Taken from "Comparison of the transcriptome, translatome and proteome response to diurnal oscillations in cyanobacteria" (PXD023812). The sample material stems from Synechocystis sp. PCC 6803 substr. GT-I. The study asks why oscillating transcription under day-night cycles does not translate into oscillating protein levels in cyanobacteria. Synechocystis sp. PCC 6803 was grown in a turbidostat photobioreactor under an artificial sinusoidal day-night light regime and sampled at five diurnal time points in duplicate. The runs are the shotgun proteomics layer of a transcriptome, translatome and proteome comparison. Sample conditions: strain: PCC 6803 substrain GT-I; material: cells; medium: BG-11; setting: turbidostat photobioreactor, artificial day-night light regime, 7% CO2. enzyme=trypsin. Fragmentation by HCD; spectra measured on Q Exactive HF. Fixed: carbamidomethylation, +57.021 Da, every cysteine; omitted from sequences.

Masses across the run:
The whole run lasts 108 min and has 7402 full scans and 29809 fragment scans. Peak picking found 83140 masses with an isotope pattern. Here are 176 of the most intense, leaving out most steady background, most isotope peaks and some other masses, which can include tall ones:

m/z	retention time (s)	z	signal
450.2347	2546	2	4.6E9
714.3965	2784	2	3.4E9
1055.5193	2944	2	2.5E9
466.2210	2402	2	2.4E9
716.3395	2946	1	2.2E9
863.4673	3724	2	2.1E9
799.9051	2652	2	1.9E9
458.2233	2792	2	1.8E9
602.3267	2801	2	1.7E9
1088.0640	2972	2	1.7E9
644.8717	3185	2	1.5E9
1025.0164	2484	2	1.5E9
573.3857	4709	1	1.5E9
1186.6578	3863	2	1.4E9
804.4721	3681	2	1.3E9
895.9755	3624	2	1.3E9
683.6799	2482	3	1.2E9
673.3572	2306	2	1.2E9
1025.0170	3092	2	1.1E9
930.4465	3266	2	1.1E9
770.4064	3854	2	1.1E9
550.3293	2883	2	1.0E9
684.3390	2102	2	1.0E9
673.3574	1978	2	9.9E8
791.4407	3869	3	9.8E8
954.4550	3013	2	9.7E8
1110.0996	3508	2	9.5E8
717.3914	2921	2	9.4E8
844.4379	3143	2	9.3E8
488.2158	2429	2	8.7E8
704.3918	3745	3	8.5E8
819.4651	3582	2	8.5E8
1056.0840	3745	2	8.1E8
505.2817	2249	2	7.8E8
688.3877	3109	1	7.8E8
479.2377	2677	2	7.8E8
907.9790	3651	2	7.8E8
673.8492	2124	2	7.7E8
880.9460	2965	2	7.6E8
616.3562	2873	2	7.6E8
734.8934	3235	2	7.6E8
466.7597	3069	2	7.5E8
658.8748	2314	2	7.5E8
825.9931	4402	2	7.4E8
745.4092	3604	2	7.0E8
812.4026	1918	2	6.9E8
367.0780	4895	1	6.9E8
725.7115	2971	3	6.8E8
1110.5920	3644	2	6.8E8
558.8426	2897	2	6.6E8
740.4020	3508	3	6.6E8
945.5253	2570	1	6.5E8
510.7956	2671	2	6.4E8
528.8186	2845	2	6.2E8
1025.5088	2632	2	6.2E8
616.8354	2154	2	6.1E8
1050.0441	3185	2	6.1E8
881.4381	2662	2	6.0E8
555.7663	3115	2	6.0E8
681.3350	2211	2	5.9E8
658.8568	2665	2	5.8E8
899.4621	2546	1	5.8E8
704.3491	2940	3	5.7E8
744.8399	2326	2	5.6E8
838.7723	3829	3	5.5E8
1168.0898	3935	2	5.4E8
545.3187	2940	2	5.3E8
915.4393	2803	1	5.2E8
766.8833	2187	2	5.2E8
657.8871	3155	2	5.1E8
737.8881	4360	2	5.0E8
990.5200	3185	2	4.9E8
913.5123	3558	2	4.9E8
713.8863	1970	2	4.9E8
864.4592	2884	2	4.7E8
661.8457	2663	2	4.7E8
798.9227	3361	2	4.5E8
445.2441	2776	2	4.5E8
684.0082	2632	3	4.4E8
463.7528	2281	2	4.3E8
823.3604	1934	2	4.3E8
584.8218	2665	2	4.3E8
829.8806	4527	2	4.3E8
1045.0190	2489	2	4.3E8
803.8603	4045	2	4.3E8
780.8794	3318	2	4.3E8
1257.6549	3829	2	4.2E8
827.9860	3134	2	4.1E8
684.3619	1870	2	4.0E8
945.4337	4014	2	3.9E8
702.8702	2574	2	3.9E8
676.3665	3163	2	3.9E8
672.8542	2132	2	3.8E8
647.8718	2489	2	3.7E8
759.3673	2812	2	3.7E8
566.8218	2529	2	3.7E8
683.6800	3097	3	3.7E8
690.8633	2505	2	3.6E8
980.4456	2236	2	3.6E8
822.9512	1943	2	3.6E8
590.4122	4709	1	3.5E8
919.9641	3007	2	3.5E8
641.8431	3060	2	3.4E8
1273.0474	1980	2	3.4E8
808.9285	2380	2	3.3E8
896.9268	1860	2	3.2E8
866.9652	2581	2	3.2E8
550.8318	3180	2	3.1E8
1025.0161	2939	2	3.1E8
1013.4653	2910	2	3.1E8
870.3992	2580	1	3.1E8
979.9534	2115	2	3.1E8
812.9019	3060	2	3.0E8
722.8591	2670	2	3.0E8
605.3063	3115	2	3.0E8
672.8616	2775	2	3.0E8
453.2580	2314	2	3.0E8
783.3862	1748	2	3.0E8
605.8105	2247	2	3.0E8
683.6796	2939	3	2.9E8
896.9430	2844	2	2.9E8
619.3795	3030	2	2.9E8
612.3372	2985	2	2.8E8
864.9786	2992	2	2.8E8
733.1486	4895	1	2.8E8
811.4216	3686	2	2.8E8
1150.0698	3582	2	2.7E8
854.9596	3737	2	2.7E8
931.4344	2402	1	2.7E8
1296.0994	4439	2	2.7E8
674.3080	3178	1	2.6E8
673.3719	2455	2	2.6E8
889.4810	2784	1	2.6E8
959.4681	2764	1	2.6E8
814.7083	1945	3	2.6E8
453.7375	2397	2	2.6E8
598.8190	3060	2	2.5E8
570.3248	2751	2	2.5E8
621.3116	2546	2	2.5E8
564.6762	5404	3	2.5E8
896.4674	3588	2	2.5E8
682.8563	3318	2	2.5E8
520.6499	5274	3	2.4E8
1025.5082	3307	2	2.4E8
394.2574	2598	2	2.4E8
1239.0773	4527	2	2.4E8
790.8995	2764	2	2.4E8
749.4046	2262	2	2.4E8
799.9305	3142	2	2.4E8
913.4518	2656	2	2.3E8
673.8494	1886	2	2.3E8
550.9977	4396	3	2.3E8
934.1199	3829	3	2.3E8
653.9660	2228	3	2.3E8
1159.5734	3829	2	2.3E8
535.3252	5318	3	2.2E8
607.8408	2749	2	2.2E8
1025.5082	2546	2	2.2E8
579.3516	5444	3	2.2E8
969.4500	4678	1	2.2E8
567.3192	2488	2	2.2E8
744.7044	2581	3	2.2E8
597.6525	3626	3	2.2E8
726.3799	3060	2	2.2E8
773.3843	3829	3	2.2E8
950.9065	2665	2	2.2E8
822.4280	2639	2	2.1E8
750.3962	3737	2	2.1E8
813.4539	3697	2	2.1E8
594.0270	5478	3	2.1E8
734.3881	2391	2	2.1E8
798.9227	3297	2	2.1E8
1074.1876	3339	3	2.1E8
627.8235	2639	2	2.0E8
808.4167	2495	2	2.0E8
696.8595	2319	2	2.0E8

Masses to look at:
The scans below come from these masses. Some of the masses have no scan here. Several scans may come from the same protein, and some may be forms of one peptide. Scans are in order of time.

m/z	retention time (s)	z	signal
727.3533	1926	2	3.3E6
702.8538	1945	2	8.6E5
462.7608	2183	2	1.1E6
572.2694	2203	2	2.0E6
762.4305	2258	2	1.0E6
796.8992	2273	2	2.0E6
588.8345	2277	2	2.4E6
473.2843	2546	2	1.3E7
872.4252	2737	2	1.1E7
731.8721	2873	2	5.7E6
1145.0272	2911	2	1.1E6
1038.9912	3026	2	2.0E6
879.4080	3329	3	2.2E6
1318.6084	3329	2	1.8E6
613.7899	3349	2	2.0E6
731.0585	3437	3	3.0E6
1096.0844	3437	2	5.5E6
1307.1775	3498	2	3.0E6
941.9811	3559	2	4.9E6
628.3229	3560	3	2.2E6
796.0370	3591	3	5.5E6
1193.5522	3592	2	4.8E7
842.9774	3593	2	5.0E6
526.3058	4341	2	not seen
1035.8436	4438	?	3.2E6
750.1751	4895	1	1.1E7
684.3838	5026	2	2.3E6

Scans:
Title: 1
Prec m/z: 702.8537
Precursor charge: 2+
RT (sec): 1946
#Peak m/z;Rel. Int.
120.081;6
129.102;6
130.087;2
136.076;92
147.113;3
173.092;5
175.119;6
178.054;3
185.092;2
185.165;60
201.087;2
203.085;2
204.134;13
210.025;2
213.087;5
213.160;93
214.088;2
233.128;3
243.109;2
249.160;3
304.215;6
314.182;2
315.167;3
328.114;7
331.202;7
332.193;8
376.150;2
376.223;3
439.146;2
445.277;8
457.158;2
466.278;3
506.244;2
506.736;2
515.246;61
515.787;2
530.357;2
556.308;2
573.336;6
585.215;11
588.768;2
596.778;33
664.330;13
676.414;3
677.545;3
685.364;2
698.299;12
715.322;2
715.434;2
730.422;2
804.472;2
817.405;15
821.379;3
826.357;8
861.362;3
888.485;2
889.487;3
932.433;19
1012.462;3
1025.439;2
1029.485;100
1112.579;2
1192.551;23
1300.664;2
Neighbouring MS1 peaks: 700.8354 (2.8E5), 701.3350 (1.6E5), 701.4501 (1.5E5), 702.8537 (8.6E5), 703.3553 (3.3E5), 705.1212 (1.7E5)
Fragment matches:
| m/z | ion |
|---|---|
| 147.113 | y1 |
| 204.134 | y2 |
| 332.193 | y3 |
| 445.277 | y4 |
| 573.336 | y5 |
| 817.405 | y7 |
| 932.433 | y8 |
| 1029.485 | y9 |
| 515.246 | y9++ |
| 1192.551 | y10 |
| 596.778 | y10++ |
| 213.160 | b2 |
| 376.223 | b3 |
| 129.102 | y1-H2O |
| 130.087 | y1-NH3 |
| 314.182 | y3-H2O |
| 315.167 | y3-NH3 |
| 556.308 | y5-NH3 |
| 1012.462 | y9-NH3 |
| 506.244 | y9-H2O++ |
| 506.736 | y9-NH3++ |
| 185.165 | a2 |
| 185.092 | PN[Deamidated]-CO internal |
| 213.087 | PN[Deamidated] internal |
| 328.114 | PN[Deamidated]D internal |
| 376.150 | YPN[Deamidated] internal |
| 457.158 | PN[Deamidated]DE internal |
| 585.215 | PN[Deamidated]DEQ internal |
| 698.299 | PN[Deamidated]DEQI internal |
| 136.076 | imm Y |
Top candidate: VLYPN[Deamidated]DEQIQGK [99%]
Protein: Glycogen phosphorylase (glgP, P73511)

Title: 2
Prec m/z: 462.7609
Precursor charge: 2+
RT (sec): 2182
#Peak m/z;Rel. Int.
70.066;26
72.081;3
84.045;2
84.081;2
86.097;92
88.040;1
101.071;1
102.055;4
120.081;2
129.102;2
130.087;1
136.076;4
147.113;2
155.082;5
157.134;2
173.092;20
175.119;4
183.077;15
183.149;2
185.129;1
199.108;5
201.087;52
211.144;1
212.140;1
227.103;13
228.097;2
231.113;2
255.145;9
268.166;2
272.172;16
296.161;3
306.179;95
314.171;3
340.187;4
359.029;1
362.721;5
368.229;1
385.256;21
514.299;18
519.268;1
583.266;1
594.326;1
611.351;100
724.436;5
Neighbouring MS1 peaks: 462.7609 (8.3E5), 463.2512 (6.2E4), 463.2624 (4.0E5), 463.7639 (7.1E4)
Fragment matches:
| m/z | ion |
|---|---|
| 175.119 | y1 |
| 272.172 | y2 |
| 385.256 | y3 |
| 514.299 | y4 |
| 611.351 | y5 |
| 306.179 | y5++ |
| 724.436 | y6 |
| 362.721 | y6++ |
| 201.087 | b2 |
| 314.171 | b3 |
| 255.145 | y2-NH3 |
| 368.229 | y3-NH3 |
| 594.326 | y5-NH3 |
| 183.077 | b2-H2O |
| 296.161 | b3-H2O |
| 102.055 | a1 |
| 173.092 | a2 |
| 157.134 | AL-CO internal |
| 183.149 | LP-CO internal |
| 185.129 | AL internal |
| 199.108 | PE-CO internal |
| 211.144 | LP internal |
| 227.103 | PE internal |
| 340.187 | LPE internal |
| 70.066 | imm P |
| 84.045 | imm E-H2O |
| 86.097 | imm L/I |
Top candidate: EALPEIPR [99%]
Protein: Cation or drug efflux system protein (slr0454, P74693)

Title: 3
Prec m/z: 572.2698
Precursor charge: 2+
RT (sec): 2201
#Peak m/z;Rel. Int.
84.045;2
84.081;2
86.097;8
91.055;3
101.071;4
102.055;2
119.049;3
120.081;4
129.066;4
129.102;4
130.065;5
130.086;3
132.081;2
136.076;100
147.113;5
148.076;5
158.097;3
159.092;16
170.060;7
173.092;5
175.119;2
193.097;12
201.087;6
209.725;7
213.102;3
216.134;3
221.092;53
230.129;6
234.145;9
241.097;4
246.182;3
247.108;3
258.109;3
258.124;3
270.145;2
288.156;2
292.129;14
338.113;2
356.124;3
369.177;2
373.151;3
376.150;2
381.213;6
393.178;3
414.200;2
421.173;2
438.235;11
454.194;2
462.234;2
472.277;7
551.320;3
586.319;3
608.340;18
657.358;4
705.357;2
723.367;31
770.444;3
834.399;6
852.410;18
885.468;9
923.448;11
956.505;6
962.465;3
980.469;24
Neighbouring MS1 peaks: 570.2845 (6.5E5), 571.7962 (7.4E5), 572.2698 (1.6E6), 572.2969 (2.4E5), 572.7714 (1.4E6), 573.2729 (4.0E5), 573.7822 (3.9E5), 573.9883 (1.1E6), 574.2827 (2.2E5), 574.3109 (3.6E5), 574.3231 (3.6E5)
Fragment matches:
| m/z | ion |
|---|---|
| 147.113 | y1 |
| 234.145 | y2 |
| 381.213 | y3 |
| 438.235 | y4 |
| 551.320 | y5 |
| 608.340 | y6 |
| 723.367 | y7 |
| 852.410 | y8 |
| 923.448 | y9 |
| 980.469 | y10 |
| 221.092 | b2 |
| 292.129 | b3 |
| 421.173 | b4 |
| 129.102 | y1-H2O |
| 130.086 | y1-NH3 |
| 216.134 | y2-H2O |
| 705.357 | y7-H2O |
| 834.399 | y8-H2O |
| 962.465 | y10-H2O |
| 193.097 | a2 |
| 393.178 | a4 |
| 101.071 | GA-CO internal |
| 129.066 | GA internal |
| 173.092 | AE-CO internal |
| 201.087 | AE internal |
| 258.109 | GAE internal |
| 84.045 | imm E-H2O |
| 84.081 | imm K-NH3 |
| 86.097 | imm L/I |
| 102.055 | imm E |
| 120.081 | imm F |
| 136.076 | imm Y |
Top candidate: YGAEN[Deamidated]GLGFSK [99%]
Protein: Photosystem II reaction center Psb28 protein (psb28, Q55356)

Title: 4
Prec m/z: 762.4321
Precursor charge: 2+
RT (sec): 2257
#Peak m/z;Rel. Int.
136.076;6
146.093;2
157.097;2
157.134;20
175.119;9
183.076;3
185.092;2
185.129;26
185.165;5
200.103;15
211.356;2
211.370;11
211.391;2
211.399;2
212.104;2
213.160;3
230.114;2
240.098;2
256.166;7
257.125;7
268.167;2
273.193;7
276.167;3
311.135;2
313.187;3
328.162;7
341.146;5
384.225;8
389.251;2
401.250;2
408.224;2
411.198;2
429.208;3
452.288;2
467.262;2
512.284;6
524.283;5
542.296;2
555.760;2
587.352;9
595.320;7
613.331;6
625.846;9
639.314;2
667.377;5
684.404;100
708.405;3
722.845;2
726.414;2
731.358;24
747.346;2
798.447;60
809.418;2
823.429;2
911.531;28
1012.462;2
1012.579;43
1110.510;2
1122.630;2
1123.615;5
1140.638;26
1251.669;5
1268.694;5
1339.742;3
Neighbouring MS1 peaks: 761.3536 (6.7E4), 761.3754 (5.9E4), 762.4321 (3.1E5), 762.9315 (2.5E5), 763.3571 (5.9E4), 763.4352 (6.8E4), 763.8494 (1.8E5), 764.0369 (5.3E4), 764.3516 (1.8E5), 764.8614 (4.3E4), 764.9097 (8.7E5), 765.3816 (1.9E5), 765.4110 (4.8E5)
Fragment matches:
| m/z | ion |
|---|---|
| 175.119 | y1 |
| 276.167 | y2 |
| 389.251 | y3 |
| 587.352 | y5 |
| 684.404 | y6 |
| 798.447 | y7 |
| 911.531 | y8 |
| 1012.579 | y9 |
| 1140.638 | y10 |
| 1268.694 | y11 |
| 1339.742 | y12 |
| 185.129 | b2 |
| 256.166 | b3 |
| 384.225 | b4 |
| 512.284 | b5 |
| 613.331 | b6 |
| 726.414 | b7 |
| 667.377 | y6-NH3 |
| 1122.630 | y10-H2O |
| 1123.615 | y10-NH3 |
| 1251.669 | y11-NH3 |
| 625.846 | y11-H2O++ |
| 595.320 | b6-H2O |
| 708.405 | b7-H2O |
| 823.429 | b8-NH3 |
| 157.134 | a2 |
| 200.103 | AQ internal |
| 212.104 | NP internal |
| 230.114 | QT internal |
| 257.125 | QQ internal |
| 313.187 | LAQ internal |
| 328.162 | AQQ internal |
| 429.208 | AQQT internal |
Top candidate: ALAQQTINPPTLTR [99%]
Protein: Cation or drug efflux system protein (slr0454, P74693)

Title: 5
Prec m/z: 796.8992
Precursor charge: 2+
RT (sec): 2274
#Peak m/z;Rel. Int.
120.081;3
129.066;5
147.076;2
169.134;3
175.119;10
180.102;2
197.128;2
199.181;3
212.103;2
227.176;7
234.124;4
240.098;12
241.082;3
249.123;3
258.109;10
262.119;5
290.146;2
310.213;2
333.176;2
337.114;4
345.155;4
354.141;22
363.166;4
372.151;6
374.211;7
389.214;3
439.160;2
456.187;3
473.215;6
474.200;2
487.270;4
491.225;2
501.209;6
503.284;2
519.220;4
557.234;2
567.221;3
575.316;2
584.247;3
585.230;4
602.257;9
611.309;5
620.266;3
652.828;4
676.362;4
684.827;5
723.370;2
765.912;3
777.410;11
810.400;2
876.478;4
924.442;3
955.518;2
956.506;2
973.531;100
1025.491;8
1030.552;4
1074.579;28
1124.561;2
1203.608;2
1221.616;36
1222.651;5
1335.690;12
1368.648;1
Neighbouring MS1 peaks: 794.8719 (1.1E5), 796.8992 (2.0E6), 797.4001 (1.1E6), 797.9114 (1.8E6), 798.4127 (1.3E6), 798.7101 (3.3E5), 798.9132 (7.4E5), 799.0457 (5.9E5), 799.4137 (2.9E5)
Fragment matches:
| m/z | ion |
|---|---|
| 175.119 | y1 |
| 290.146 | y2 |
| 389.214 | y3 |
| 575.316 | y5 |
| 676.362 | y6 |
| 777.410 | y7 |
| 876.478 | y8 |
| 973.531 | y9 |
| 487.270 | y9++ |
| 1074.579 | y10 |
| 1335.690 | y12 |
| 258.109 | b2 |
| 372.151 | b3 |
| 519.220 | b4 |
| 620.266 | b5 |
| 955.518 | y9-H2O |
| 956.506 | y9-NH3 |
| 723.370 | y13-H2O++ |
| 240.098 | b2-H2O |
| 241.082 | b2-NH3 |
| 354.141 | b3-H2O |
| 501.209 | b4-H2O |
| 602.257 | b5-H2O |
| 491.225 | a4 |
| 169.134 | PV-CO internal |
| 197.128 | PV internal |
| 234.124 | NF-CO internal |
| 249.123 | FT internal |
| 262.119 | NF internal |
| 345.155 | NFT-H2O internal |
| 363.166 | NFT internal |
| 120.081 | imm F |
Top candidate: EQNFTPVTTSVVDR [99%]
Protein: Light-independent protochlorophyllide reductase subunit B (chlB, Q55607)

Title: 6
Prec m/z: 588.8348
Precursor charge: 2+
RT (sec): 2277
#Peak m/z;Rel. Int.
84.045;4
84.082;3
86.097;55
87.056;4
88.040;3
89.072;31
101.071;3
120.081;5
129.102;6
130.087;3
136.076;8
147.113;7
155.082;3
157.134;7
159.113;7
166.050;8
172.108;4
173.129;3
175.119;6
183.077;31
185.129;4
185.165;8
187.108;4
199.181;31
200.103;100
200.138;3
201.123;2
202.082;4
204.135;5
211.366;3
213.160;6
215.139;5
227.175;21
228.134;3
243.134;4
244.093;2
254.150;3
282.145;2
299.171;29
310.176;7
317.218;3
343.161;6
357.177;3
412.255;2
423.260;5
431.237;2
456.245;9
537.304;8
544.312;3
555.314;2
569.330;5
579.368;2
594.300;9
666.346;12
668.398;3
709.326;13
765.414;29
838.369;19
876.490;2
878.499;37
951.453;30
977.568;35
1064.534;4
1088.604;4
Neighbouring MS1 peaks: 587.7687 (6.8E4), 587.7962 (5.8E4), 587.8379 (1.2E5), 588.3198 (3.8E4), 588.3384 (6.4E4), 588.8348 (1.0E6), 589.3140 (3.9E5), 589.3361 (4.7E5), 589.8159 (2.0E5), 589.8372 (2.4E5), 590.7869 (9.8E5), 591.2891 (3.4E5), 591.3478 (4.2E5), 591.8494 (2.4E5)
Fragment matches:
| m/z | ion |
|---|---|
| 147.113 | y1 |
| 310.176 | y2 |
| 423.260 | y3 |
| 537.304 | y4 |
| 666.346 | y5 |
| 765.414 | y6 |
| 878.499 | y7 |
| 977.568 | y8 |
| 200.103 | b2 |
| 299.171 | b3 |
| 412.255 | b4 |
| 129.102 | y1-H2O |
| 130.087 | y1-NH3 |
| 431.237 | y7-NH3++ |
| 1088.604 | y9-NH3 |
| 544.312 | y9-H2O++ |
| 183.077 | b2-NH3 |
| 282.145 | b3-NH3 |
| 172.108 | a2 |
| 185.165 | VI-CO internal |
| 200.138 | QV-CO internal |
| 213.160 | VI internal |
| 228.134 | QV internal |
| 244.093 | EN internal |
| 343.161 | VEN internal |
| 357.177 | ENL internal |
| 456.245 | IVEN internal |
| 84.045 | imm E-H2O |
| 84.082 | imm K-NH3 |
| 86.097 | imm L/I |
| 87.056 | imm N |
| 101.071 | imm Q |
| 136.076 | imm Y |
Top candidate: AQVIVENLYK [99%]
Protein: Cytoplasmic membrane protein for maltose uptake (malK, P73468)
Further peaks fit a co-eluting peptide: LLLEDYQQR, charge 2, m/z 589.31; its peaks: y1 175.119, b2 227.175, y4 594.300, y5 709.326, y6 838.369, y7 951.453, y8 1064.534

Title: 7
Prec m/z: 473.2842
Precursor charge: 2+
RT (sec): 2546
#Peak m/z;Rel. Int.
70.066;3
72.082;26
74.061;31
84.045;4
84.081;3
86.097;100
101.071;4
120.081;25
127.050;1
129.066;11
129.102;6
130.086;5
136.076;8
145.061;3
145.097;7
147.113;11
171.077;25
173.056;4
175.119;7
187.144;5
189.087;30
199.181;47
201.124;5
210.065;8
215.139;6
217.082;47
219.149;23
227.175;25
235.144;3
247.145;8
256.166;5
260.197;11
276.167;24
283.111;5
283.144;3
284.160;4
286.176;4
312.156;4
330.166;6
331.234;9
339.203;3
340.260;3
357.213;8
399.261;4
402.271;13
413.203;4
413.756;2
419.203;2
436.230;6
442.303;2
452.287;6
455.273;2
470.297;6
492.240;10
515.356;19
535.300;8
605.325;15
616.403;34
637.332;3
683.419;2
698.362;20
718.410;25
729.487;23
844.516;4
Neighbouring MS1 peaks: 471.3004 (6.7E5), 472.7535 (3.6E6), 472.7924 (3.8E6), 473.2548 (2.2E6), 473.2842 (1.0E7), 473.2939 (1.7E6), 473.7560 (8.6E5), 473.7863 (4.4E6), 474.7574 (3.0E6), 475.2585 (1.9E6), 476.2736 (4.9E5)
Fragment matches:
| m/z | ion |
|---|---|
| 147.113 | y1 |
| 260.197 | y2 |
| 331.234 | y3 |
| 402.271 | y4 |
| 515.356 | y5 |
| 616.403 | y6 |
| 729.487 | y7 |
| 844.516 | y8 |
| 217.082 | b2 |
| 330.166 | b3 |
| 129.102 | y1-H2O |
| 130.086 | y1-NH3 |
| 413.756 | y8-H2O++ |
| 312.156 | b3-H2O |
| 413.203 | b4-H2O |
| 74.061 | a1 |
| 189.087 | a2 |
| 187.144 | LT-CO internal |
| 215.139 | LT internal |
| 256.166 | LAA internal |
| 286.176 | TLA internal |
| 357.213 | TLAA internal |
| 399.261 | LTLA internal |
| 84.081 | imm K-NH3 |
| 86.097 | imm L/I |
Top candidate: TDLTLAALK [99%]
Protein: Orotate phosphoribosyltransferase (pyrE, Q55574)
Further peaks fit a co-eluting peptide: LILLTDTR, charge 2, m/z 472.79; its peaks: y1 175.119, b2 227.175, y2 276.167, b3 340.260, y4 492.240, y5 605.325, y6 718.410

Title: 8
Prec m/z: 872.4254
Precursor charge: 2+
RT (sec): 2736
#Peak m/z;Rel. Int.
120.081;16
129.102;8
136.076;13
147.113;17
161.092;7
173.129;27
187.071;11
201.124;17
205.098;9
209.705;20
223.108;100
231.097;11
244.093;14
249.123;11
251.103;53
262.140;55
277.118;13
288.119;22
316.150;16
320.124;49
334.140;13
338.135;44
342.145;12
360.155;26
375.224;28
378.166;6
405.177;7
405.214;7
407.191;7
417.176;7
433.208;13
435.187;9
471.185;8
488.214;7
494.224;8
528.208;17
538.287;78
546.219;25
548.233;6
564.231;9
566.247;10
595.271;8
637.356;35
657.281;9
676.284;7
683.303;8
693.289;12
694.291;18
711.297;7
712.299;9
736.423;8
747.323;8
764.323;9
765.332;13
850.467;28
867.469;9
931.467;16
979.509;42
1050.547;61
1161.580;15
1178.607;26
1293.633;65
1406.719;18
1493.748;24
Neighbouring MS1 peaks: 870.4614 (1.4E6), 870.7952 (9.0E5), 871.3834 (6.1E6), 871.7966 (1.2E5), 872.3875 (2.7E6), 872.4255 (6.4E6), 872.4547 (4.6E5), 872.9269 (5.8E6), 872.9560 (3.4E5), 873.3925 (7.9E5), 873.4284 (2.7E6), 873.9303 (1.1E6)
Fragment matches:
| m/z | ion |
|---|---|
| 147.113 | y1 |
| 262.140 | y2 |
| 375.224 | y3 |
| 538.287 | y4 |
| 637.356 | y5 |
| 736.423 | y6 |
| 850.467 | y7 |
| 979.509 | y8 |
| 1050.547 | y9 |
| 1178.607 | y10 |
| 1293.633 | y11 |
| 1406.719 | y12 |
| 1493.748 | y13 |
| 251.103 | b2 |
| 338.135 | b3 |
| 566.247 | b5 |
| 129.102 | y1-H2O |
| 1161.580 | y10-NH3 |
| 320.124 | b3-H2O |
| 433.208 | b4-H2O |
| 548.233 | b5-H2O |
| 747.323 | b7-H2O |
| 223.108 | a2 |
| 173.129 | SL-CO internal |
| 201.124 | SL internal |
| 244.093 | DQ internal |
| 316.150 | SLD internal |
| 136.076 | imm Y |
Top candidate: SYSLDQAENVVYIDK [99%]
Protein: Sll0887 protein (sll0887, Q55361)

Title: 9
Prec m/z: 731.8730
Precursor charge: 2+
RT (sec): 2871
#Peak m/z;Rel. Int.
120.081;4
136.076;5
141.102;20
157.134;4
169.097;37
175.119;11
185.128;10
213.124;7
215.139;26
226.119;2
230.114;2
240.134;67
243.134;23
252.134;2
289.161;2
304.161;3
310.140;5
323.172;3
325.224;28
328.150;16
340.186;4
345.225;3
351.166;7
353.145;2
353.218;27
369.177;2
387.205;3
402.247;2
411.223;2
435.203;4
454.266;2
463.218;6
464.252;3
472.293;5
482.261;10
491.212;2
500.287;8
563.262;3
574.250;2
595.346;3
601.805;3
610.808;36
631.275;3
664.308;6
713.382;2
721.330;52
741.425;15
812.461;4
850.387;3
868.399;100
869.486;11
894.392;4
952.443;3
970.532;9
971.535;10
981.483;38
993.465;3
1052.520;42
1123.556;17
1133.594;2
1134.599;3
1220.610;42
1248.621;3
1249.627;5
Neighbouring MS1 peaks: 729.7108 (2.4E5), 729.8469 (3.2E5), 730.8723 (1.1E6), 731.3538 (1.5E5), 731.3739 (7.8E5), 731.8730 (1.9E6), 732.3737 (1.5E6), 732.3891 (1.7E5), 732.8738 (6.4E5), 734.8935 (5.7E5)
Fragment matches:
| m/z | ion |
|---|---|
| 175.119 | y1 |
| 304.161 | y2 |
| 435.203 | y3 |
| 563.262 | y4 |
| 664.308 | y5 |
| 721.330 | y6 |
| 868.399 | y7 |
| 981.483 | y8 |
| 1052.520 | y9 |
| 1123.556 | y10 |
| 1220.610 | y11 |
| 610.808 | y11++ |
| 243.134 | b2 |
| 340.186 | b3 |
| 411.223 | b4 |
| 482.261 | b5 |
| 595.346 | b6 |
| 850.387 | y7-H2O |
| 601.805 | y11-H2O++ |
| 464.252 | b5-H2O |
| 215.139 | a2 |
| 454.266 | a5 |
| 141.102 | PA-CO internal |
| 157.134 | AI-CO internal |
| 169.097 | PA internal |
| 185.128 | AI internal |
| 230.114 | TQ internal |
| 240.134 | PAA internal |
| 353.218 | PAAI internal |
| 369.177 | EPAA internal |
| 500.287 | PAAIF internal |
| 120.081 | imm F |
Top candidate: IEPAAIFGTQMER [99%]
Protein: Light-independent protochlorophyllide reductase subunit B (chlB, Q55607)

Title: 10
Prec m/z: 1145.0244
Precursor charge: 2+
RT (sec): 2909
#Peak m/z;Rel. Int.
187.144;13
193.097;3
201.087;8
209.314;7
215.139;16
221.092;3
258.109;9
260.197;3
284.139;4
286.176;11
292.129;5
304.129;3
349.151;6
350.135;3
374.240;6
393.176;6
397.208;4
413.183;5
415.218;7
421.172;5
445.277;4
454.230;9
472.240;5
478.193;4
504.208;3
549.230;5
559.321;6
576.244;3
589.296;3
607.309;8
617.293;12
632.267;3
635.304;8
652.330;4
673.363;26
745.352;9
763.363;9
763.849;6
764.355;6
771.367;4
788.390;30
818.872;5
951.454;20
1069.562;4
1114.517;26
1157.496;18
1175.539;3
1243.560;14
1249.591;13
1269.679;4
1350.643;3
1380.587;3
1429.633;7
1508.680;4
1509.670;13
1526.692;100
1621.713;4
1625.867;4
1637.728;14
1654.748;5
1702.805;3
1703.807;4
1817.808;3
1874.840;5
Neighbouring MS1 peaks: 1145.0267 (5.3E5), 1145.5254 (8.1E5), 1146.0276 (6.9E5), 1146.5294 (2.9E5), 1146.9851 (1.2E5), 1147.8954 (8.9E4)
Fragment matches:
| m/z | ion |
|---|---|
| 260.197 | y2 |
| 374.240 | y3 |
| 445.277 | y4 |
| 559.321 | y5 |
| 673.363 | y6 |
| 788.390 | y7 |
| 951.454 | y8 |
| 1114.517 | y9 |
| 1243.560 | y10 |
| 1429.633 | y11 |
| 1526.692 | y12 |
| 763.849 | y12++ |
| 1654.748 | y13 |
| 1817.808 | y14 |
| 1874.840 | y15 |
| 215.139 | b2 |
| 286.176 | b3 |
| 415.218 | b4 |
| 472.240 | b5 |
| 635.304 | b6 |
| 763.363 | b7 |
| 1175.539 | b10 |
| 771.367 | y7-NH3 |
| 1508.680 | y12-H2O |
| 1509.670 | y12-NH3 |
| 1637.728 | y13-NH3 |
| 818.872 | y13-H2O++ |
| 397.208 | b4-H2O |
| 454.230 | b5-H2O |
| 617.293 | b6-H2O |
| 745.352 | b7-H2O |
| 187.144 | a2 |
| 607.309 | a6 |
| 193.097 | GY-CO internal |
| 201.087 | AE internal |
| 221.092 | GY internal |
| 258.109 | AEG internal |
| 284.139 | PW internal |
| 292.129 | YQ internal |
| 349.151 | GYQ internal |
| 350.135 | EGY internal |
| 413.183 | PWE internal |
| 421.172 | AEGY internal |
| 478.193 | EGYQ internal |
| 576.244 | PWEY internal |
| 764.355 | y12++ M+1 |
Top candidate: TLAEGYQPWEYYN[Deamidated]NNANLK [95%]
Protein: Glycogen phosphorylase (glgP, P73511)

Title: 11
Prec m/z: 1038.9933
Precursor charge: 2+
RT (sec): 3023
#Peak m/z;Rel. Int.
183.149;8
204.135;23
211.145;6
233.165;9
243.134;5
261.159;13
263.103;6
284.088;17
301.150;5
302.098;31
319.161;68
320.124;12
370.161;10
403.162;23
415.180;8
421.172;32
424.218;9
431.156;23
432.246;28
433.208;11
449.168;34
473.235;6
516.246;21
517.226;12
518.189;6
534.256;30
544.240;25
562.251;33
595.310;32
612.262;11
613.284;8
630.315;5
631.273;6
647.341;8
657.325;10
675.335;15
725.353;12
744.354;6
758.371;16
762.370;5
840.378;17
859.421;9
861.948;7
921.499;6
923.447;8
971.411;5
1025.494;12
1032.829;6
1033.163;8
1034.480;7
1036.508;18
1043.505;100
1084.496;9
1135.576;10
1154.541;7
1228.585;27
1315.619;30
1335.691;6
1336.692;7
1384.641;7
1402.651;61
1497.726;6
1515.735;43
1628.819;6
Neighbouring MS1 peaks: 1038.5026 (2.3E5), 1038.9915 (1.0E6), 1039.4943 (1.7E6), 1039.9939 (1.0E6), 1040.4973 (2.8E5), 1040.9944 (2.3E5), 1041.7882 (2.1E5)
Fragment matches:
| m/z | ion |
|---|---|
| 204.135 | y2 |
| 319.161 | y3 |
| 432.246 | y4 |
| 595.310 | y5 |
| 758.371 | y6 |
| 859.421 | y7 |
| 1043.505 | y9 |
| 1228.585 | y11 |
| 1315.619 | y12 |
| 1402.651 | y13 |
| 1515.735 | y14 |
| 1628.819 | y15 |
| 302.098 | b3 |
| 449.168 | b4 |
| 562.251 | b5 |
| 675.335 | b6 |
| 762.370 | b7 |
| 1034.480 | b10 |
| 301.150 | y3-H2O |
| 1025.494 | y9-H2O |
| 1154.541 | y10-NH3 |
| 1384.641 | y13-H2O |
| 1497.726 | y14-H2O |
| 284.088 | b3-H2O |
| 431.156 | b4-H2O |
| 544.240 | b5-H2O |
| 657.325 | b6-H2O |
| 744.354 | b7-H2O |
| 421.172 | a4 |
| 534.256 | a5 |
| 647.341 | a6 |
| 233.165 | FI-CO internal |
| 261.159 | FI internal |
| 263.103 | DF internal |
| 320.124 | GDF internal |
| 433.208 | GDFI internal |
| 725.353 | PSTYYI internal |
Top candidate: EGDFILSSGQPSTYYIN[Deamidated]GK [99%]
Protein: Orotate phosphoribosyltransferase (pyrE, Q55574)

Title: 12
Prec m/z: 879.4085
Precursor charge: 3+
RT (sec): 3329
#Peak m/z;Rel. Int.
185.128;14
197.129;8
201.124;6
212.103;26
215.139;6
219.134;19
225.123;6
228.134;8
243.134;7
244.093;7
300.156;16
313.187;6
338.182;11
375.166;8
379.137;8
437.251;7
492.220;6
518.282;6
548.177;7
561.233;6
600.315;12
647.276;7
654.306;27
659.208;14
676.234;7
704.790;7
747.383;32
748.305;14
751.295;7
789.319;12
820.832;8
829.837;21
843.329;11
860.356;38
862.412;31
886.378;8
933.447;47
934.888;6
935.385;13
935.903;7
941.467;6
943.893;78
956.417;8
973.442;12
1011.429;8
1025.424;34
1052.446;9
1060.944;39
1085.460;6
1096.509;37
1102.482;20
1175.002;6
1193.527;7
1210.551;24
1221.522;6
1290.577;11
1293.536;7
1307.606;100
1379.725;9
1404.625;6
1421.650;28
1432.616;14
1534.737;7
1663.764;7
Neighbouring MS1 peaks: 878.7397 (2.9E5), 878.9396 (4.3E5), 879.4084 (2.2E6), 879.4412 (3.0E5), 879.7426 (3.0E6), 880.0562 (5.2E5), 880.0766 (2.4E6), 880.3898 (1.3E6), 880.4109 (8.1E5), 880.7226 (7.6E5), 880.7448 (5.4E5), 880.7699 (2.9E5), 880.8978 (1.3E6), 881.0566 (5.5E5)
Fragment matches:
| m/z | ion |
|---|---|
| 338.182 | y2 |
| 437.251 | y3 |
| 600.315 | y4 |
| 747.383 | y5 |
| 862.412 | y6 |
| 933.447 | y7 |
| 1096.509 | y8 |
| 1210.551 | y9 |
| 1307.606 | y10 |
| 654.306 | y10++ |
| 1421.650 | y11 |
| 1534.737 | y12 |
| 1663.764 | y13 |
| 185.128 | b2 |
| 313.187 | b3 |
| 789.319 | b7 |
| 860.356 | b8 |
| 973.442 | b9 |
| 1102.482 | b10 |
| 1193.527 | y9-NH3 |
| 1290.577 | y10-NH3 |
| 1404.625 | y11-NH3 |
| 843.329 | b8-NH3 |
| 956.417 | b9-NH3 |
| 1085.460 | b10-NH3 |
| 212.103 | NP internal |
| 215.139 | IE-CO internal |
| 225.123 | IE-H2O internal |
| 228.134 | IN internal |
| 243.134 | IE internal |
| 244.093 | QD internal |
| 375.166 | PNY internal |
| 561.233 | PNYAD internal |
Top candidate: AIQDCSNAIEINPNYADFYVYR [99%]
Protein: Mitochondrial outer membrane 72K protein (mom72, P72802)

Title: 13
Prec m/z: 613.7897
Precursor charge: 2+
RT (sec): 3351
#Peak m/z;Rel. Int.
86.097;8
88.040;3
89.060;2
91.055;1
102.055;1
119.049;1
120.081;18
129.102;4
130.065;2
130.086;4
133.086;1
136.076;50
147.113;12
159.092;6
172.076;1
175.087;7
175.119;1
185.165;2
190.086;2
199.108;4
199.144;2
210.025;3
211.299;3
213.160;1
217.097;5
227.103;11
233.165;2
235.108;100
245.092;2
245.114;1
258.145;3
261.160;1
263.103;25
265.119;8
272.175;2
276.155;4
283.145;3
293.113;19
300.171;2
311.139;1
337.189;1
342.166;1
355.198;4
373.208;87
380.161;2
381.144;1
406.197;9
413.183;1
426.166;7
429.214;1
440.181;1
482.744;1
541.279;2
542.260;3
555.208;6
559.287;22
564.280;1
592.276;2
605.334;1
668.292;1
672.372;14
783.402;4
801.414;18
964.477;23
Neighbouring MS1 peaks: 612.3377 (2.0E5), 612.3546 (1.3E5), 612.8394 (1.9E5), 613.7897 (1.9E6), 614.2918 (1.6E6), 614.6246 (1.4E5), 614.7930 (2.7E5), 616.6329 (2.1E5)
Fragment matches:
| m/z | ion |
|---|---|
| 147.113 | y1 |
| 276.155 | y2 |
| 373.208 | y3 |
| 559.287 | y4 |
| 672.372 | y5 |
| 801.414 | y6 |
| 964.477 | y7 |
| 482.744 | y7++ |
| 263.103 | b2 |
| 426.166 | b3 |
| 555.208 | b4 |
| 668.292 | b5 |
| 129.102 | y1-H2O |
| 130.086 | y1-NH3 |
| 258.145 | y2-H2O |
| 355.198 | y3-H2O |
| 541.279 | y4-H2O |
| 542.260 | y4-NH3 |
| 783.402 | y6-H2O |
| 245.092 | b2-H2O |
| 88.040 | a1 |
| 235.108 | a2 |
| 199.108 | PE-CO internal |
| 227.103 | PE internal |
| 265.119 | YE-CO internal |
| 272.175 | LW-CO internal |
| 283.145 | FY-CO internal |
| 293.113 | YE internal |
| 300.171 | LW internal |
| 311.139 | FY internal |
| 406.197 | YEL internal |
| 413.183 | WPE internal |
| 429.214 | ELW internal |
| 440.181 | FYE internal |
| 592.276 | YELW internal |
| 86.097 | imm L/I |
| 102.055 | imm E |
| 120.081 | imm F |
| 136.076 | imm Y |
| 159.092 | imm W |
Top candidate: DFYELWPEK [99%]
Protein: Glycogen phosphorylase (glgP, P73511)

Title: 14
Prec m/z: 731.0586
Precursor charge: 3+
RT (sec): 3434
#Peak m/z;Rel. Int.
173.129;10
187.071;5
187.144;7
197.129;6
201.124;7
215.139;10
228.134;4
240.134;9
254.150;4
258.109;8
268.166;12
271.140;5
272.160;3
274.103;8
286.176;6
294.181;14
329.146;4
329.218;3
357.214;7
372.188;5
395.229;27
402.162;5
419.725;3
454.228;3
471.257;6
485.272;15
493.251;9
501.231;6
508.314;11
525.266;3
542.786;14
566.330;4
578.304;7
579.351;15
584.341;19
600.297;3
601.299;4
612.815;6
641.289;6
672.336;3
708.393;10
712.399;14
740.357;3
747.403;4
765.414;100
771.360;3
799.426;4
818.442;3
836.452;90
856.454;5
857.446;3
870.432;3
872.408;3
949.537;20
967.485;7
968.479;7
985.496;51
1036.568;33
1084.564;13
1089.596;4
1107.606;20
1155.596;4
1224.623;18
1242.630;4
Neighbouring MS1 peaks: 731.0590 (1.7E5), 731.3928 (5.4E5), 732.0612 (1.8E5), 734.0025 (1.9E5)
Fragment matches:
| m/z | ion |
|---|---|
| 294.181 | y2 |
| 395.229 | y3 |
| 508.314 | y4 |
| 579.351 | y5 |
| 708.393 | y6 |
| 765.414 | y7 |
| 836.452 | y8 |
| 949.537 | y9 |
| 1036.568 | y10 |
| 1107.606 | y11 |
| 215.139 | b2 |
| 286.176 | b3 |
| 357.214 | b4 |
| 485.272 | b5 |
| 584.341 | b6 |
| 712.399 | b7 |
| 799.426 | b8 |
| 856.454 | b9 |
| 985.496 | b10 |
| 1084.564 | b11 |
| 1155.596 | b12 |
| 1242.630 | b13 |
| 747.403 | y7-H2O |
| 818.442 | y8-H2O |
| 1089.596 | y11-H2O |
| 197.129 | b2-H2O |
| 268.166 | b3-H2O |
| 566.330 | b6-H2O |
| 967.485 | b10-H2O |
| 1224.623 | b13-H2O |
| 187.144 | a2 |
| 329.218 | a4 |
| 173.129 | SL-CO internal |
| 187.071 | GE internal |
| 201.124 | SL internal |
| 228.134 | QV internal |
| 254.150 | ASL-H2O internal |
| 258.109 | AGE internal |
| 271.140 | AAQ internal |
| 272.160 | ASL internal |
| 274.103 | SGE internal |
| 329.146 | AGEA internal |
| 372.188 | TAAQ internal |
| 402.162 | QSGE internal |
Top candidate: ITAAQVQSGEVASLAGEALTFK [99%]
Protein: Protein sll1483 (sll1483, P74615)

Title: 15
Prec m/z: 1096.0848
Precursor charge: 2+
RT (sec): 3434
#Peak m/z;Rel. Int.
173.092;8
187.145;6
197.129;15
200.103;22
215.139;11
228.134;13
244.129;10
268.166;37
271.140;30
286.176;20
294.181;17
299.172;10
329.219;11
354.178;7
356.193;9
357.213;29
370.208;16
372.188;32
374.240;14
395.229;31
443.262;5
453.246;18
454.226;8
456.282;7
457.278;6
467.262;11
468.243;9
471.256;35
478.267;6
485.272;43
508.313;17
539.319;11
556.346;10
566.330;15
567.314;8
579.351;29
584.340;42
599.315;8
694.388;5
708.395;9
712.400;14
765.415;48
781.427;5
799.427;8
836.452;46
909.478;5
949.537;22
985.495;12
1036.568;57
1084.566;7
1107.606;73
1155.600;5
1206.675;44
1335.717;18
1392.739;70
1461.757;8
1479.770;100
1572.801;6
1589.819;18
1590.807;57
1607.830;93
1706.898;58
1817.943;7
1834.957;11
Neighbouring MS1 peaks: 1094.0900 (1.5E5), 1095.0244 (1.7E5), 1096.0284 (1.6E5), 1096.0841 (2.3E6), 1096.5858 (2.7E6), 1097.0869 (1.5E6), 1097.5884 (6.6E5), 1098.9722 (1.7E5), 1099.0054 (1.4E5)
The same neutral mass as scan 14, at another charge and at about the same time. The peaks in common include that scan's y4, y5, y6, y7, y8, y9, y10 and y11.
Fragment matches:
| m/z | ion |
|---|---|
| 294.181 | y2 |
| 395.229 | y3 |
| 508.313 | y4 |
| 579.351 | y5 |
| 708.395 | y6 |
| 765.415 | y7 |
| 836.452 | y8 |
| 949.537 | y9 |
| 1036.568 | y10 |
| 1107.606 | y11 |
| 1206.675 | y12 |
| 1335.717 | y13 |
| 1392.739 | y14 |
| 1479.770 | y15 |
| 1607.830 | y16 |
| 1706.898 | y17 |
| 1834.957 | y18 |
| 215.139 | b2 |
| 286.176 | b3 |
| 357.213 | b4 |
| 485.272 | b5 |
| 584.340 | b6 |
| 712.400 | b7 |
| 799.427 | b8 |
| 985.495 | b10 |
| 1084.566 | b11 |
| 1155.600 | b12 |
| 1461.757 | y15-H2O |
| 1589.819 | y16-H2O |
| 1590.807 | y16-NH3 |
| 1817.943 | y18-NH3 |
| 197.129 | b2-H2O |
| 268.166 | b3-H2O |
| 467.262 | b5-H2O |
| 468.243 | b5-NH3 |
| 566.330 | b6-H2O |
| 567.314 | b6-NH3 |
| 694.388 | b7-H2O |
| 781.427 | b8-H2O |
| 187.145 | a2 |
| 329.219 | a4 |
| 457.278 | a5 |
| 556.346 | a6 |
| 173.092 | TA internal |
| 200.103 | AQ internal |
| 228.134 | QV internal |
| 244.129 | TAA internal |
| 271.140 | AAQ internal |
| 299.172 | AQV internal |
| 356.193 | QVQ internal |
| 370.208 | AAQV internal |
| 372.188 | TAAQ internal |
Top candidate: ITAAQVQSGEVASLAGEALTFK [99%]
Protein: Protein sll1483 (sll1483, P74615)

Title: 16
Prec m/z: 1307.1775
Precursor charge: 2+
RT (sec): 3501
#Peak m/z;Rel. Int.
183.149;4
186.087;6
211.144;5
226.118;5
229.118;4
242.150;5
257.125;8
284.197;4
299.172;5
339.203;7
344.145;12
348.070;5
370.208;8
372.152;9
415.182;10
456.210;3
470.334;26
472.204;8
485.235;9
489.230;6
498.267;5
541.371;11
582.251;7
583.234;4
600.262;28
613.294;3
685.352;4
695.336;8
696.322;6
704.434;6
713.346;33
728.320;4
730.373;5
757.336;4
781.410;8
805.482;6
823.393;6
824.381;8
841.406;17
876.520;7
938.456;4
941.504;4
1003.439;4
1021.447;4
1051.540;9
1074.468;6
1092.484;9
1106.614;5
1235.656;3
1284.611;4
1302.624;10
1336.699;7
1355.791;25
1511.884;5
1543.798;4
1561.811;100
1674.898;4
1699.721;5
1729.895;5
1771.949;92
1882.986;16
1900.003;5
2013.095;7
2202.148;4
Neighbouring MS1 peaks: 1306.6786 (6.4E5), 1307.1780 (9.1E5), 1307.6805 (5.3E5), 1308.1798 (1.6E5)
Fragment matches:
| m/z | ion |
|---|---|
| 470.334 | y4 |
| 541.371 | y5 |
| 704.434 | y6 |
| 805.482 | y7 |
| 876.520 | y8 |
| 1106.614 | y10 |
| 1235.656 | y11 |
| 1336.699 | y12 |
| 1561.811 | y14 |
| 781.410 | y14++ |
| 1674.898 | y15 |
| 1771.949 | y16 |
| 1900.003 | y17 |
| 2013.095 | y18 |
| 229.118 | b2 |
| 344.145 | b3 |
| 415.182 | b4 |
| 472.204 | b5 |
| 600.262 | b6 |
| 713.346 | b7 |
| 841.406 | b8 |
| 938.456 | b9 |
| 1051.540 | b10 |
| 1543.798 | y14-H2O |
| 1882.986 | y17-NH3 |
| 941.504 | y17-H2O++ |
| 582.251 | b6-H2O |
| 583.234 | b6-NH3 |
| 695.336 | b7-H2O |
| 696.322 | b7-NH3 |
| 823.393 | b8-H2O |
| 824.381 | b8-NH3 |
| 685.352 | a7 |
| 183.149 | PI-CO internal |
| 186.087 | GQ internal |
| 211.144 | PI internal |
| 226.118 | QP internal |
| 242.150 | QL internal |
| 257.125 | AGQ internal |
| 299.172 | GQL internal |
| 339.203 | LQP internal |
| 370.208 | QLQ internal |
| 372.152 | DAGQ internal |
| 456.210 | PQTE internal |
Top candidate: DLDAGQLQPIPQTETEATYAPLLK isolated at M+1 [99%]
Protein: Methionyl-tRNA formyltransferase (fmt, Q55163)

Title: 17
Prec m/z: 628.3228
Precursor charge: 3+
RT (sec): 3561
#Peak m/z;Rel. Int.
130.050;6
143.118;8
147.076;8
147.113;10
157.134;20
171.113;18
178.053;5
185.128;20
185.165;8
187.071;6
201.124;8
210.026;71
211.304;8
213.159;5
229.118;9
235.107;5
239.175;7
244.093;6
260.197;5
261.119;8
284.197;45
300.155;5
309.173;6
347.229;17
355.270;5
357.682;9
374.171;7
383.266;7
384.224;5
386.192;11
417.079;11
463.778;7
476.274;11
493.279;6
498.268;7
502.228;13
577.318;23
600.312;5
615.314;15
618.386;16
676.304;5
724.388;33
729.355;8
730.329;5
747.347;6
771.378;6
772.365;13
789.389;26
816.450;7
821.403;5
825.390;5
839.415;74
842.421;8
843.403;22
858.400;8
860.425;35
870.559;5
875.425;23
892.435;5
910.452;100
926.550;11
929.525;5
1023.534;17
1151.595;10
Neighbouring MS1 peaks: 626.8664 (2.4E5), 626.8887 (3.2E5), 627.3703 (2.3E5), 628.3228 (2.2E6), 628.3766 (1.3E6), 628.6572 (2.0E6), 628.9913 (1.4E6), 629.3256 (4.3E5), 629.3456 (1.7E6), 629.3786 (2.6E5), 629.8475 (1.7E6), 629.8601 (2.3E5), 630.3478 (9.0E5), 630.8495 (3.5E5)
Fragment matches:
| m/z | ion |
|---|---|
| 147.113 | y1 |
| 260.197 | y2 |
| 347.229 | y3 |
| 476.274 | y4 |
| 577.318 | y5 |
| 724.388 | y6 |
| 839.415 | y7 |
| 910.452 | y8 |
| 1023.534 | y9 |
| 1151.595 | y11 |
| 185.128 | b2 |
| 384.224 | b4 |
| 498.268 | b5 |
| 789.389 | b8 |
| 860.425 | b9 |
| 821.403 | y7-H2O |
| 892.435 | y8-H2O |
| 771.378 | b8-H2O |
| 772.365 | b8-NH3 |
| 842.421 | b9-H2O |
| 843.403 | b9-NH3 |
| 157.134 | a2 |
| 187.071 | AD internal |
| 201.124 | SI internal |
| 235.107 | FS internal |
| 300.155 | IAD internal |
Top candidate: LAAQNFSGAIADFTESIK [99%]
Protein: Mitochondrial outer membrane 72K protein (mom72, P72802)

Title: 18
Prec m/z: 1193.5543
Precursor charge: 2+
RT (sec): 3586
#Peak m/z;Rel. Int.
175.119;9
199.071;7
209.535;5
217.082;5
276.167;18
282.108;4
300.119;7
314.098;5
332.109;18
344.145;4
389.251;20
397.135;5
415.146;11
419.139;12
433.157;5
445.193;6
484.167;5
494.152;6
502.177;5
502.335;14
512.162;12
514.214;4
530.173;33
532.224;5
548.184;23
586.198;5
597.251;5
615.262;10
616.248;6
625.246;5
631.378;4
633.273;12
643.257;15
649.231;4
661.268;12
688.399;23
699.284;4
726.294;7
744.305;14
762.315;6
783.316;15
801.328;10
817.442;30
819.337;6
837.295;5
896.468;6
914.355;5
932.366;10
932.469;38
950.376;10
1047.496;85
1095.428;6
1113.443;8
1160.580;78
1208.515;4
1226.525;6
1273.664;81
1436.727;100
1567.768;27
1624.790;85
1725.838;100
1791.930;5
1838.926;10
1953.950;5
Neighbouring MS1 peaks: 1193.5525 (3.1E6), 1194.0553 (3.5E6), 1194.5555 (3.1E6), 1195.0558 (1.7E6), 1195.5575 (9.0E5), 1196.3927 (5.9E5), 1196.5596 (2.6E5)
Fragment matches:
| m/z | ion |
|---|---|
| 175.119 | y1 |
| 276.167 | y2 |
| 389.251 | y3 |
| 502.335 | y4 |
| 631.378 | y5 |
| 688.399 | y6 |
| 817.442 | y7 |
| 932.469 | y8 |
| 1047.496 | y9 |
| 1160.580 | y10 |
| 1273.664 | y11 |
| 1436.727 | y12 |
| 1567.768 | y13 |
| 1624.790 | y14 |
| 1725.838 | y15 |
| 1838.926 | y16 |
| 1953.950 | y17 |
| 217.082 | b2 |
| 433.157 | b4 |
| 548.184 | b5 |
| 661.268 | b6 |
| 762.315 | b7 |
| 819.337 | b8 |
| 950.376 | b9 |
| 1113.443 | b10 |
| 1226.525 | b11 |
| 199.071 | b2-H2O |
| 300.119 | b3-H2O |
| 415.146 | b4-H2O |
| 530.173 | b5-H2O |
| 643.257 | b6-H2O |
| 744.305 | b7-H2O |
| 801.328 | b8-H2O |
| 932.366 | b9-H2O |
| 1095.428 | b10-H2O |
| 1208.515 | b11-H2O |
| 633.273 | a6 |
| 314.098 | TDD-H2O internal |
| 332.109 | TDD internal |
| 344.145 | DDI internal |
| 419.139 | STDD internal |
| 445.193 | TDDI internal |
Top candidate: ESTDDITGMYLIDDEGEIITR [98%]
Protein: Photosystem II reaction center Psb28 protein (psb28, Q55356)

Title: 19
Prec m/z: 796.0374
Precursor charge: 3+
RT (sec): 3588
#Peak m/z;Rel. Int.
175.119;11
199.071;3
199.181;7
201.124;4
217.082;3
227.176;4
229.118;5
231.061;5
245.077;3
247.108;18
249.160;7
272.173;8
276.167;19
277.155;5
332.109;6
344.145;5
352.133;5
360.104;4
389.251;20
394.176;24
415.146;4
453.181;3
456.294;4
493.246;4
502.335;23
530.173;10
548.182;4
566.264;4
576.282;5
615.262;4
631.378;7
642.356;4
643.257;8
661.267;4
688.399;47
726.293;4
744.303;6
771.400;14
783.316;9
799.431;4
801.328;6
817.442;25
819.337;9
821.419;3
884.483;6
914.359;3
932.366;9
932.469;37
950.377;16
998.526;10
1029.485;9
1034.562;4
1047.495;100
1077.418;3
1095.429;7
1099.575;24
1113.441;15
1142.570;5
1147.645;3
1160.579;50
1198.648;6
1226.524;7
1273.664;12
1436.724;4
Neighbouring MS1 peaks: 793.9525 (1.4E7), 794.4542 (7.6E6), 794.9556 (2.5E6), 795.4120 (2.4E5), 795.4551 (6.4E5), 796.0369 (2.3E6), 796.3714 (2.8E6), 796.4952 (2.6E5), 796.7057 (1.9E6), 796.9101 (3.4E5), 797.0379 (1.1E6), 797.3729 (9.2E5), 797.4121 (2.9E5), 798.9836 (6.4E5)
The same neutral mass as scan 18, at another charge and at about the same time. Recurring here: scan 18's y5, y6, y7, y8, y9, y10, y11 and y12.
Fragment matches:
| m/z | ion |
|---|---|
| 175.119 | y1 |
| 276.167 | y2 |
| 389.251 | y3 |
| 502.335 | y4 |
| 631.378 | y5 |
| 688.399 | y6 |
| 817.442 | y7 |
| 932.469 | y8 |
| 1047.495 | y9 |
| 1160.579 | y10 |
| 1273.664 | y11 |
| 1436.724 | y12 |
| 217.082 | b2 |
| 548.182 | b5 |
| 661.267 | b6 |
| 819.337 | b8 |
| 950.377 | b9 |
| 1113.441 | b10 |
| 1226.524 | b11 |
| 799.431 | y7-H2O |
| 1029.485 | y9-H2O |
| 1142.570 | y10-H2O |
| 199.071 | b2-H2O |
| 415.146 | b4-H2O |
| 530.173 | b5-H2O |
| 643.257 | b6-H2O |
| 744.303 | b7-H2O |
| 801.328 | b8-H2O |
| 932.366 | b9-H2O |
| 1095.429 | b10-H2O |
| 199.181 | LI-CO internal |
| 201.124 | DI-CO internal |
| 227.176 | LI internal |
| 229.118 | DI internal |
| 231.061 | DD internal |
| 245.077 | DE internal |
| 249.160 | YL-CO internal |
| 277.155 | YL internal |
| 332.109 | TDD internal |
| 344.145 | DDI internal |
| 352.133 | GMY internal |
| 360.104 | DDE internal |
| 453.181 | TGMY internal |
Top candidate: ESTDDITGMYLIDDEGEIITR [99%]
Protein: Photosystem II reaction center Psb28 protein (psb28, Q55356)

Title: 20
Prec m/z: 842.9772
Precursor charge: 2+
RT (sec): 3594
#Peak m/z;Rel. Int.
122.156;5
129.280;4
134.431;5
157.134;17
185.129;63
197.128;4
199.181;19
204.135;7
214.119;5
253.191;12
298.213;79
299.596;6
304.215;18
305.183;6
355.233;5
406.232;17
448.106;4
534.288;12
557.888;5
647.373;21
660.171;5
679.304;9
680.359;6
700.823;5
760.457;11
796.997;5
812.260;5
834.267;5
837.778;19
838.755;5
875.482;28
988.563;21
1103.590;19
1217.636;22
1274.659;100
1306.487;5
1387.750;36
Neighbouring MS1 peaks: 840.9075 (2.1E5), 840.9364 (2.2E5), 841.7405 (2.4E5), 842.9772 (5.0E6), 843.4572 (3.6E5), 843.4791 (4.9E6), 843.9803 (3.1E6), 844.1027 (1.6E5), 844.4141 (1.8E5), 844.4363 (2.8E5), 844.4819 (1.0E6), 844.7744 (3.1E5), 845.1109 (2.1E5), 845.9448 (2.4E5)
Fragment matches:
| m/z | ion |
|---|---|
| 204.135 | y2 |
| 305.183 | y3 |
| 406.232 | y4 |
| 534.288 | y5 |
| 647.373 | y6 |
| 760.457 | y7 |
| 875.482 | y8 |
| 988.563 | y9 |
| 1103.590 | y10 |
| 1217.636 | y11 |
| 1274.659 | y12 |
| 1387.750 | y13 |
| 185.129 | b2 |
| 298.213 | b3 |
| 680.359 | b7-NH3 |
| 157.134 | a2 |
| 355.233 | LLQ internal |
Top candidate: LALLGNDLDLLQTTGK [99%]
Protein: Cation or drug efflux system protein (slr0454, P74693)

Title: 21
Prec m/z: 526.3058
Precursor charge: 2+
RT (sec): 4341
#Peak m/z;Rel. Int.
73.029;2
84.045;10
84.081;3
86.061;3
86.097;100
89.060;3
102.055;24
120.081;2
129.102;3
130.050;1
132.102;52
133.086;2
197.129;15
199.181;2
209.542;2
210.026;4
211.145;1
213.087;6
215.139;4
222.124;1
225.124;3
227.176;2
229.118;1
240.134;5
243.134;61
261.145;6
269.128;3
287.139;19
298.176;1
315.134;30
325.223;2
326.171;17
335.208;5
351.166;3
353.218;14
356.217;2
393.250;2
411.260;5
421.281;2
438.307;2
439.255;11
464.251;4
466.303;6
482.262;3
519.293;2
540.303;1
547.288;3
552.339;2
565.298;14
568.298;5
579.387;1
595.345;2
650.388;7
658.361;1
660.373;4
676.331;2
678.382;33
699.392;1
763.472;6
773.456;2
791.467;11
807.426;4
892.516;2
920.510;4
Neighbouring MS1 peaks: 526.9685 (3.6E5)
Fragment matches:
| m/z | ion |
|---|---|
| 132.102 | y1 |
| 261.145 | y2 |
| 699.392 | y6 |
| 240.134 | b2 |
| 353.218 | b3 |
| 565.298 | b5 |
| 678.382 | b6 |
| 791.467 | b7 |
| 920.510 | b8 |
| 243.134 | y2-H2O |
| 356.217 | y3-H2O |
| 222.124 | b2-H2O |
| 335.208 | b3-H2O |
| 547.288 | b5-H2O |
| 660.373 | b6-H2O |
| 773.456 | b7-H2O |
| 84.045 | a1 |
| 325.223 | a3 |
| 650.388 | a6 |
| 763.472 | a7 |
| 892.516 | a8 |
| 199.181 | LL-CO internal |
| 211.145 | LP internal |
| 213.087 | PD internal |
| 227.176 | LL internal |
| 229.118 | DL internal |
| 326.171 | LPD internal |
| 439.255 | LPDL internal |
| 568.298 | PDLLE internal |
| 84.081 | imm K-NH3 |
| 86.097 | imm L/I |
| 102.055 | imm E |
Top candidate: [Gln->pyro-Glu]-QKLPDLLEL [99%]
Protein: Antitoxin YefM (yefM, P58235)

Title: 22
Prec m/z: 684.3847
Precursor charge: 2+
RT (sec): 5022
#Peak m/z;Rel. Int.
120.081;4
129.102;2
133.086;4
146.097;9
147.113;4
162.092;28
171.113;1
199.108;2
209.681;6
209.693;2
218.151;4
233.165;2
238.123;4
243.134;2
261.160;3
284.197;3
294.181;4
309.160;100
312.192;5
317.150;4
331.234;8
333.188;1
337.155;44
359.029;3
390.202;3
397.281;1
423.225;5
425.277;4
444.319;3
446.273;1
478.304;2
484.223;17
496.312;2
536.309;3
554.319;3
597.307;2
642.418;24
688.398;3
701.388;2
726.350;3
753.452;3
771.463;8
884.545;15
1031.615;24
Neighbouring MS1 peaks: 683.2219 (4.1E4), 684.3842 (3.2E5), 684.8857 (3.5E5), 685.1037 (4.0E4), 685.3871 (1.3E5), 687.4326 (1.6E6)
Fragment matches:
| m/z | ion |
|---|---|
| 147.113 | y1 |
| 218.151 | y2 |
| 331.234 | y3 |
| 444.319 | y4 |
| 642.418 | y6 |
| 771.463 | y7 |
| 884.545 | y8 |
| 1031.615 | y9 |
| 337.155 | b2 |
| 484.223 | b3 |
| 597.307 | b4 |
| 726.350 | b5 |
| 129.102 | y1-H2O |
| 753.452 | y7-H2O |
| 146.097 | a1 |
| 309.160 | a2 |
| 171.113 | PT-CO internal |
| 199.108 | PT internal |
| 233.165 | FL-CO internal |
| 243.134 | LE internal |
| 261.160 | FL internal |
| 294.181 | PTI-H2O internal |
| 312.192 | PTI internal |
| 390.202 | FLE internal |
| 425.277 | PTIL internal |
| 496.312 | PTILA internal |
| 120.081 | imm F |
Top candidate: [Delta:H(2)C(2)]-FYFLEPTILAK [85%]; or something else [15%]
Protein: Photosystem II reaction center Psb28 protein (psb28, Q55356)

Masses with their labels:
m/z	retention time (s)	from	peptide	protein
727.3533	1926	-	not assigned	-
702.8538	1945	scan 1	VLYPN[Deamidated]DEQIQGK	glgP
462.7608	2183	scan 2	EALPEIPR	Cation or drug efflux system protein (P74693)
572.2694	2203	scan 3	YGAEN[Deamidated]GLGFSK	psb28
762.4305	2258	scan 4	ALAQQTINPPTLTR	Cation or drug efflux system protein (P74693)
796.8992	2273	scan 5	EQNFTPVTTSVVDR	chlB
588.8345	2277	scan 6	AQVIVENLYK	malK
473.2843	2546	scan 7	TDLTLAALK	pyrE
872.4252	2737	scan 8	SYSLDQAENVVYIDK	Sll0887 protein (Q55361)
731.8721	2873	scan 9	IEPAAIFGTQMER	chlB
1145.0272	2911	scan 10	TLAEGYQPWEYYN[Deamidated]NNANLK	glgP
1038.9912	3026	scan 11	EGDFILSSGQPSTYYIN[Deamidated]GK	pyrE
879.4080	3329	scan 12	AIQDCSNAIEINPNYADFYVYR	mom72
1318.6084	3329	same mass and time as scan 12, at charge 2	AIQDCSNAIEINPNYADFYVYR	mom72
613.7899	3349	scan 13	DFYELWPEK	glgP
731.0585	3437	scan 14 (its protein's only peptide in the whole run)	ITAAQVQSGEVASLAGEALTFK	sll1483 (rests on one peptide)
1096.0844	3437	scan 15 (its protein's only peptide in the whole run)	ITAAQVQSGEVASLAGEALTFK	sll1483 (rests on one peptide)
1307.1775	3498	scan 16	DLDAGQLQPIPQTETEATYAPLLK isolated at M+1	fmt
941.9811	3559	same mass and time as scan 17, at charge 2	LAAQNFSGAIADFTESIK	mom72
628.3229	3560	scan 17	LAAQNFSGAIADFTESIK	mom72
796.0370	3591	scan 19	ESTDDITGMYLIDDEGEIITR	psb28
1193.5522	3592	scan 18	ESTDDITGMYLIDDEGEIITR	psb28
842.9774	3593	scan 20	LALLGNDLDLLQTTGK	Cation or drug efflux system protein (P74693)
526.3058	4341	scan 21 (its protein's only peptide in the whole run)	[Gln->pyro-Glu]-QKLPDLLEL	yefM (rests on one peptide)
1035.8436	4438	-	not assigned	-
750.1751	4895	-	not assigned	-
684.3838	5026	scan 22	[Delta:H(2)C(2)]-FYFLEPTILAK	psb28

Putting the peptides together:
- Scans 1, 10 and 13: 3 peptides of Glycogen phosphorylase (glgP, P73511). These scans cover residues 285-296, 469-477 and 720-738 of its 849 residues.
- Scans 2, 4 and 20: 3 peptides of Cation or drug efflux system protein (slr0454, P74693). These scans cover residues 212-225, 613-620 and 641-656 of its 909 residues.
- Scans 3, 18, 19 and 22: 3 peptides of Photosystem II reaction center Psb28 protein (psb28, Q55356). These scans cover residues 33-64 and 100-110 of its 112 residues.
- Scans 5 and 9: 2 peptides of Light-independent protochlorophyllide reductase subunit B (chlB, Q55607). These scans cover residues 49-62 and 368-380 of its 508 residues.
- Scans 7 and 11: 2 peptides of Orotate phosphoribosyltransferase (pyrE, Q55574). These scans cover residues 2-10 and 32-50 of its 198 residues.
- Scans 12 and 17: 2 peptides of Mitochondrial outer membrane 72K protein (mom72, P72802). These scans cover residues 53-70 and 129-150 of its 266 residues.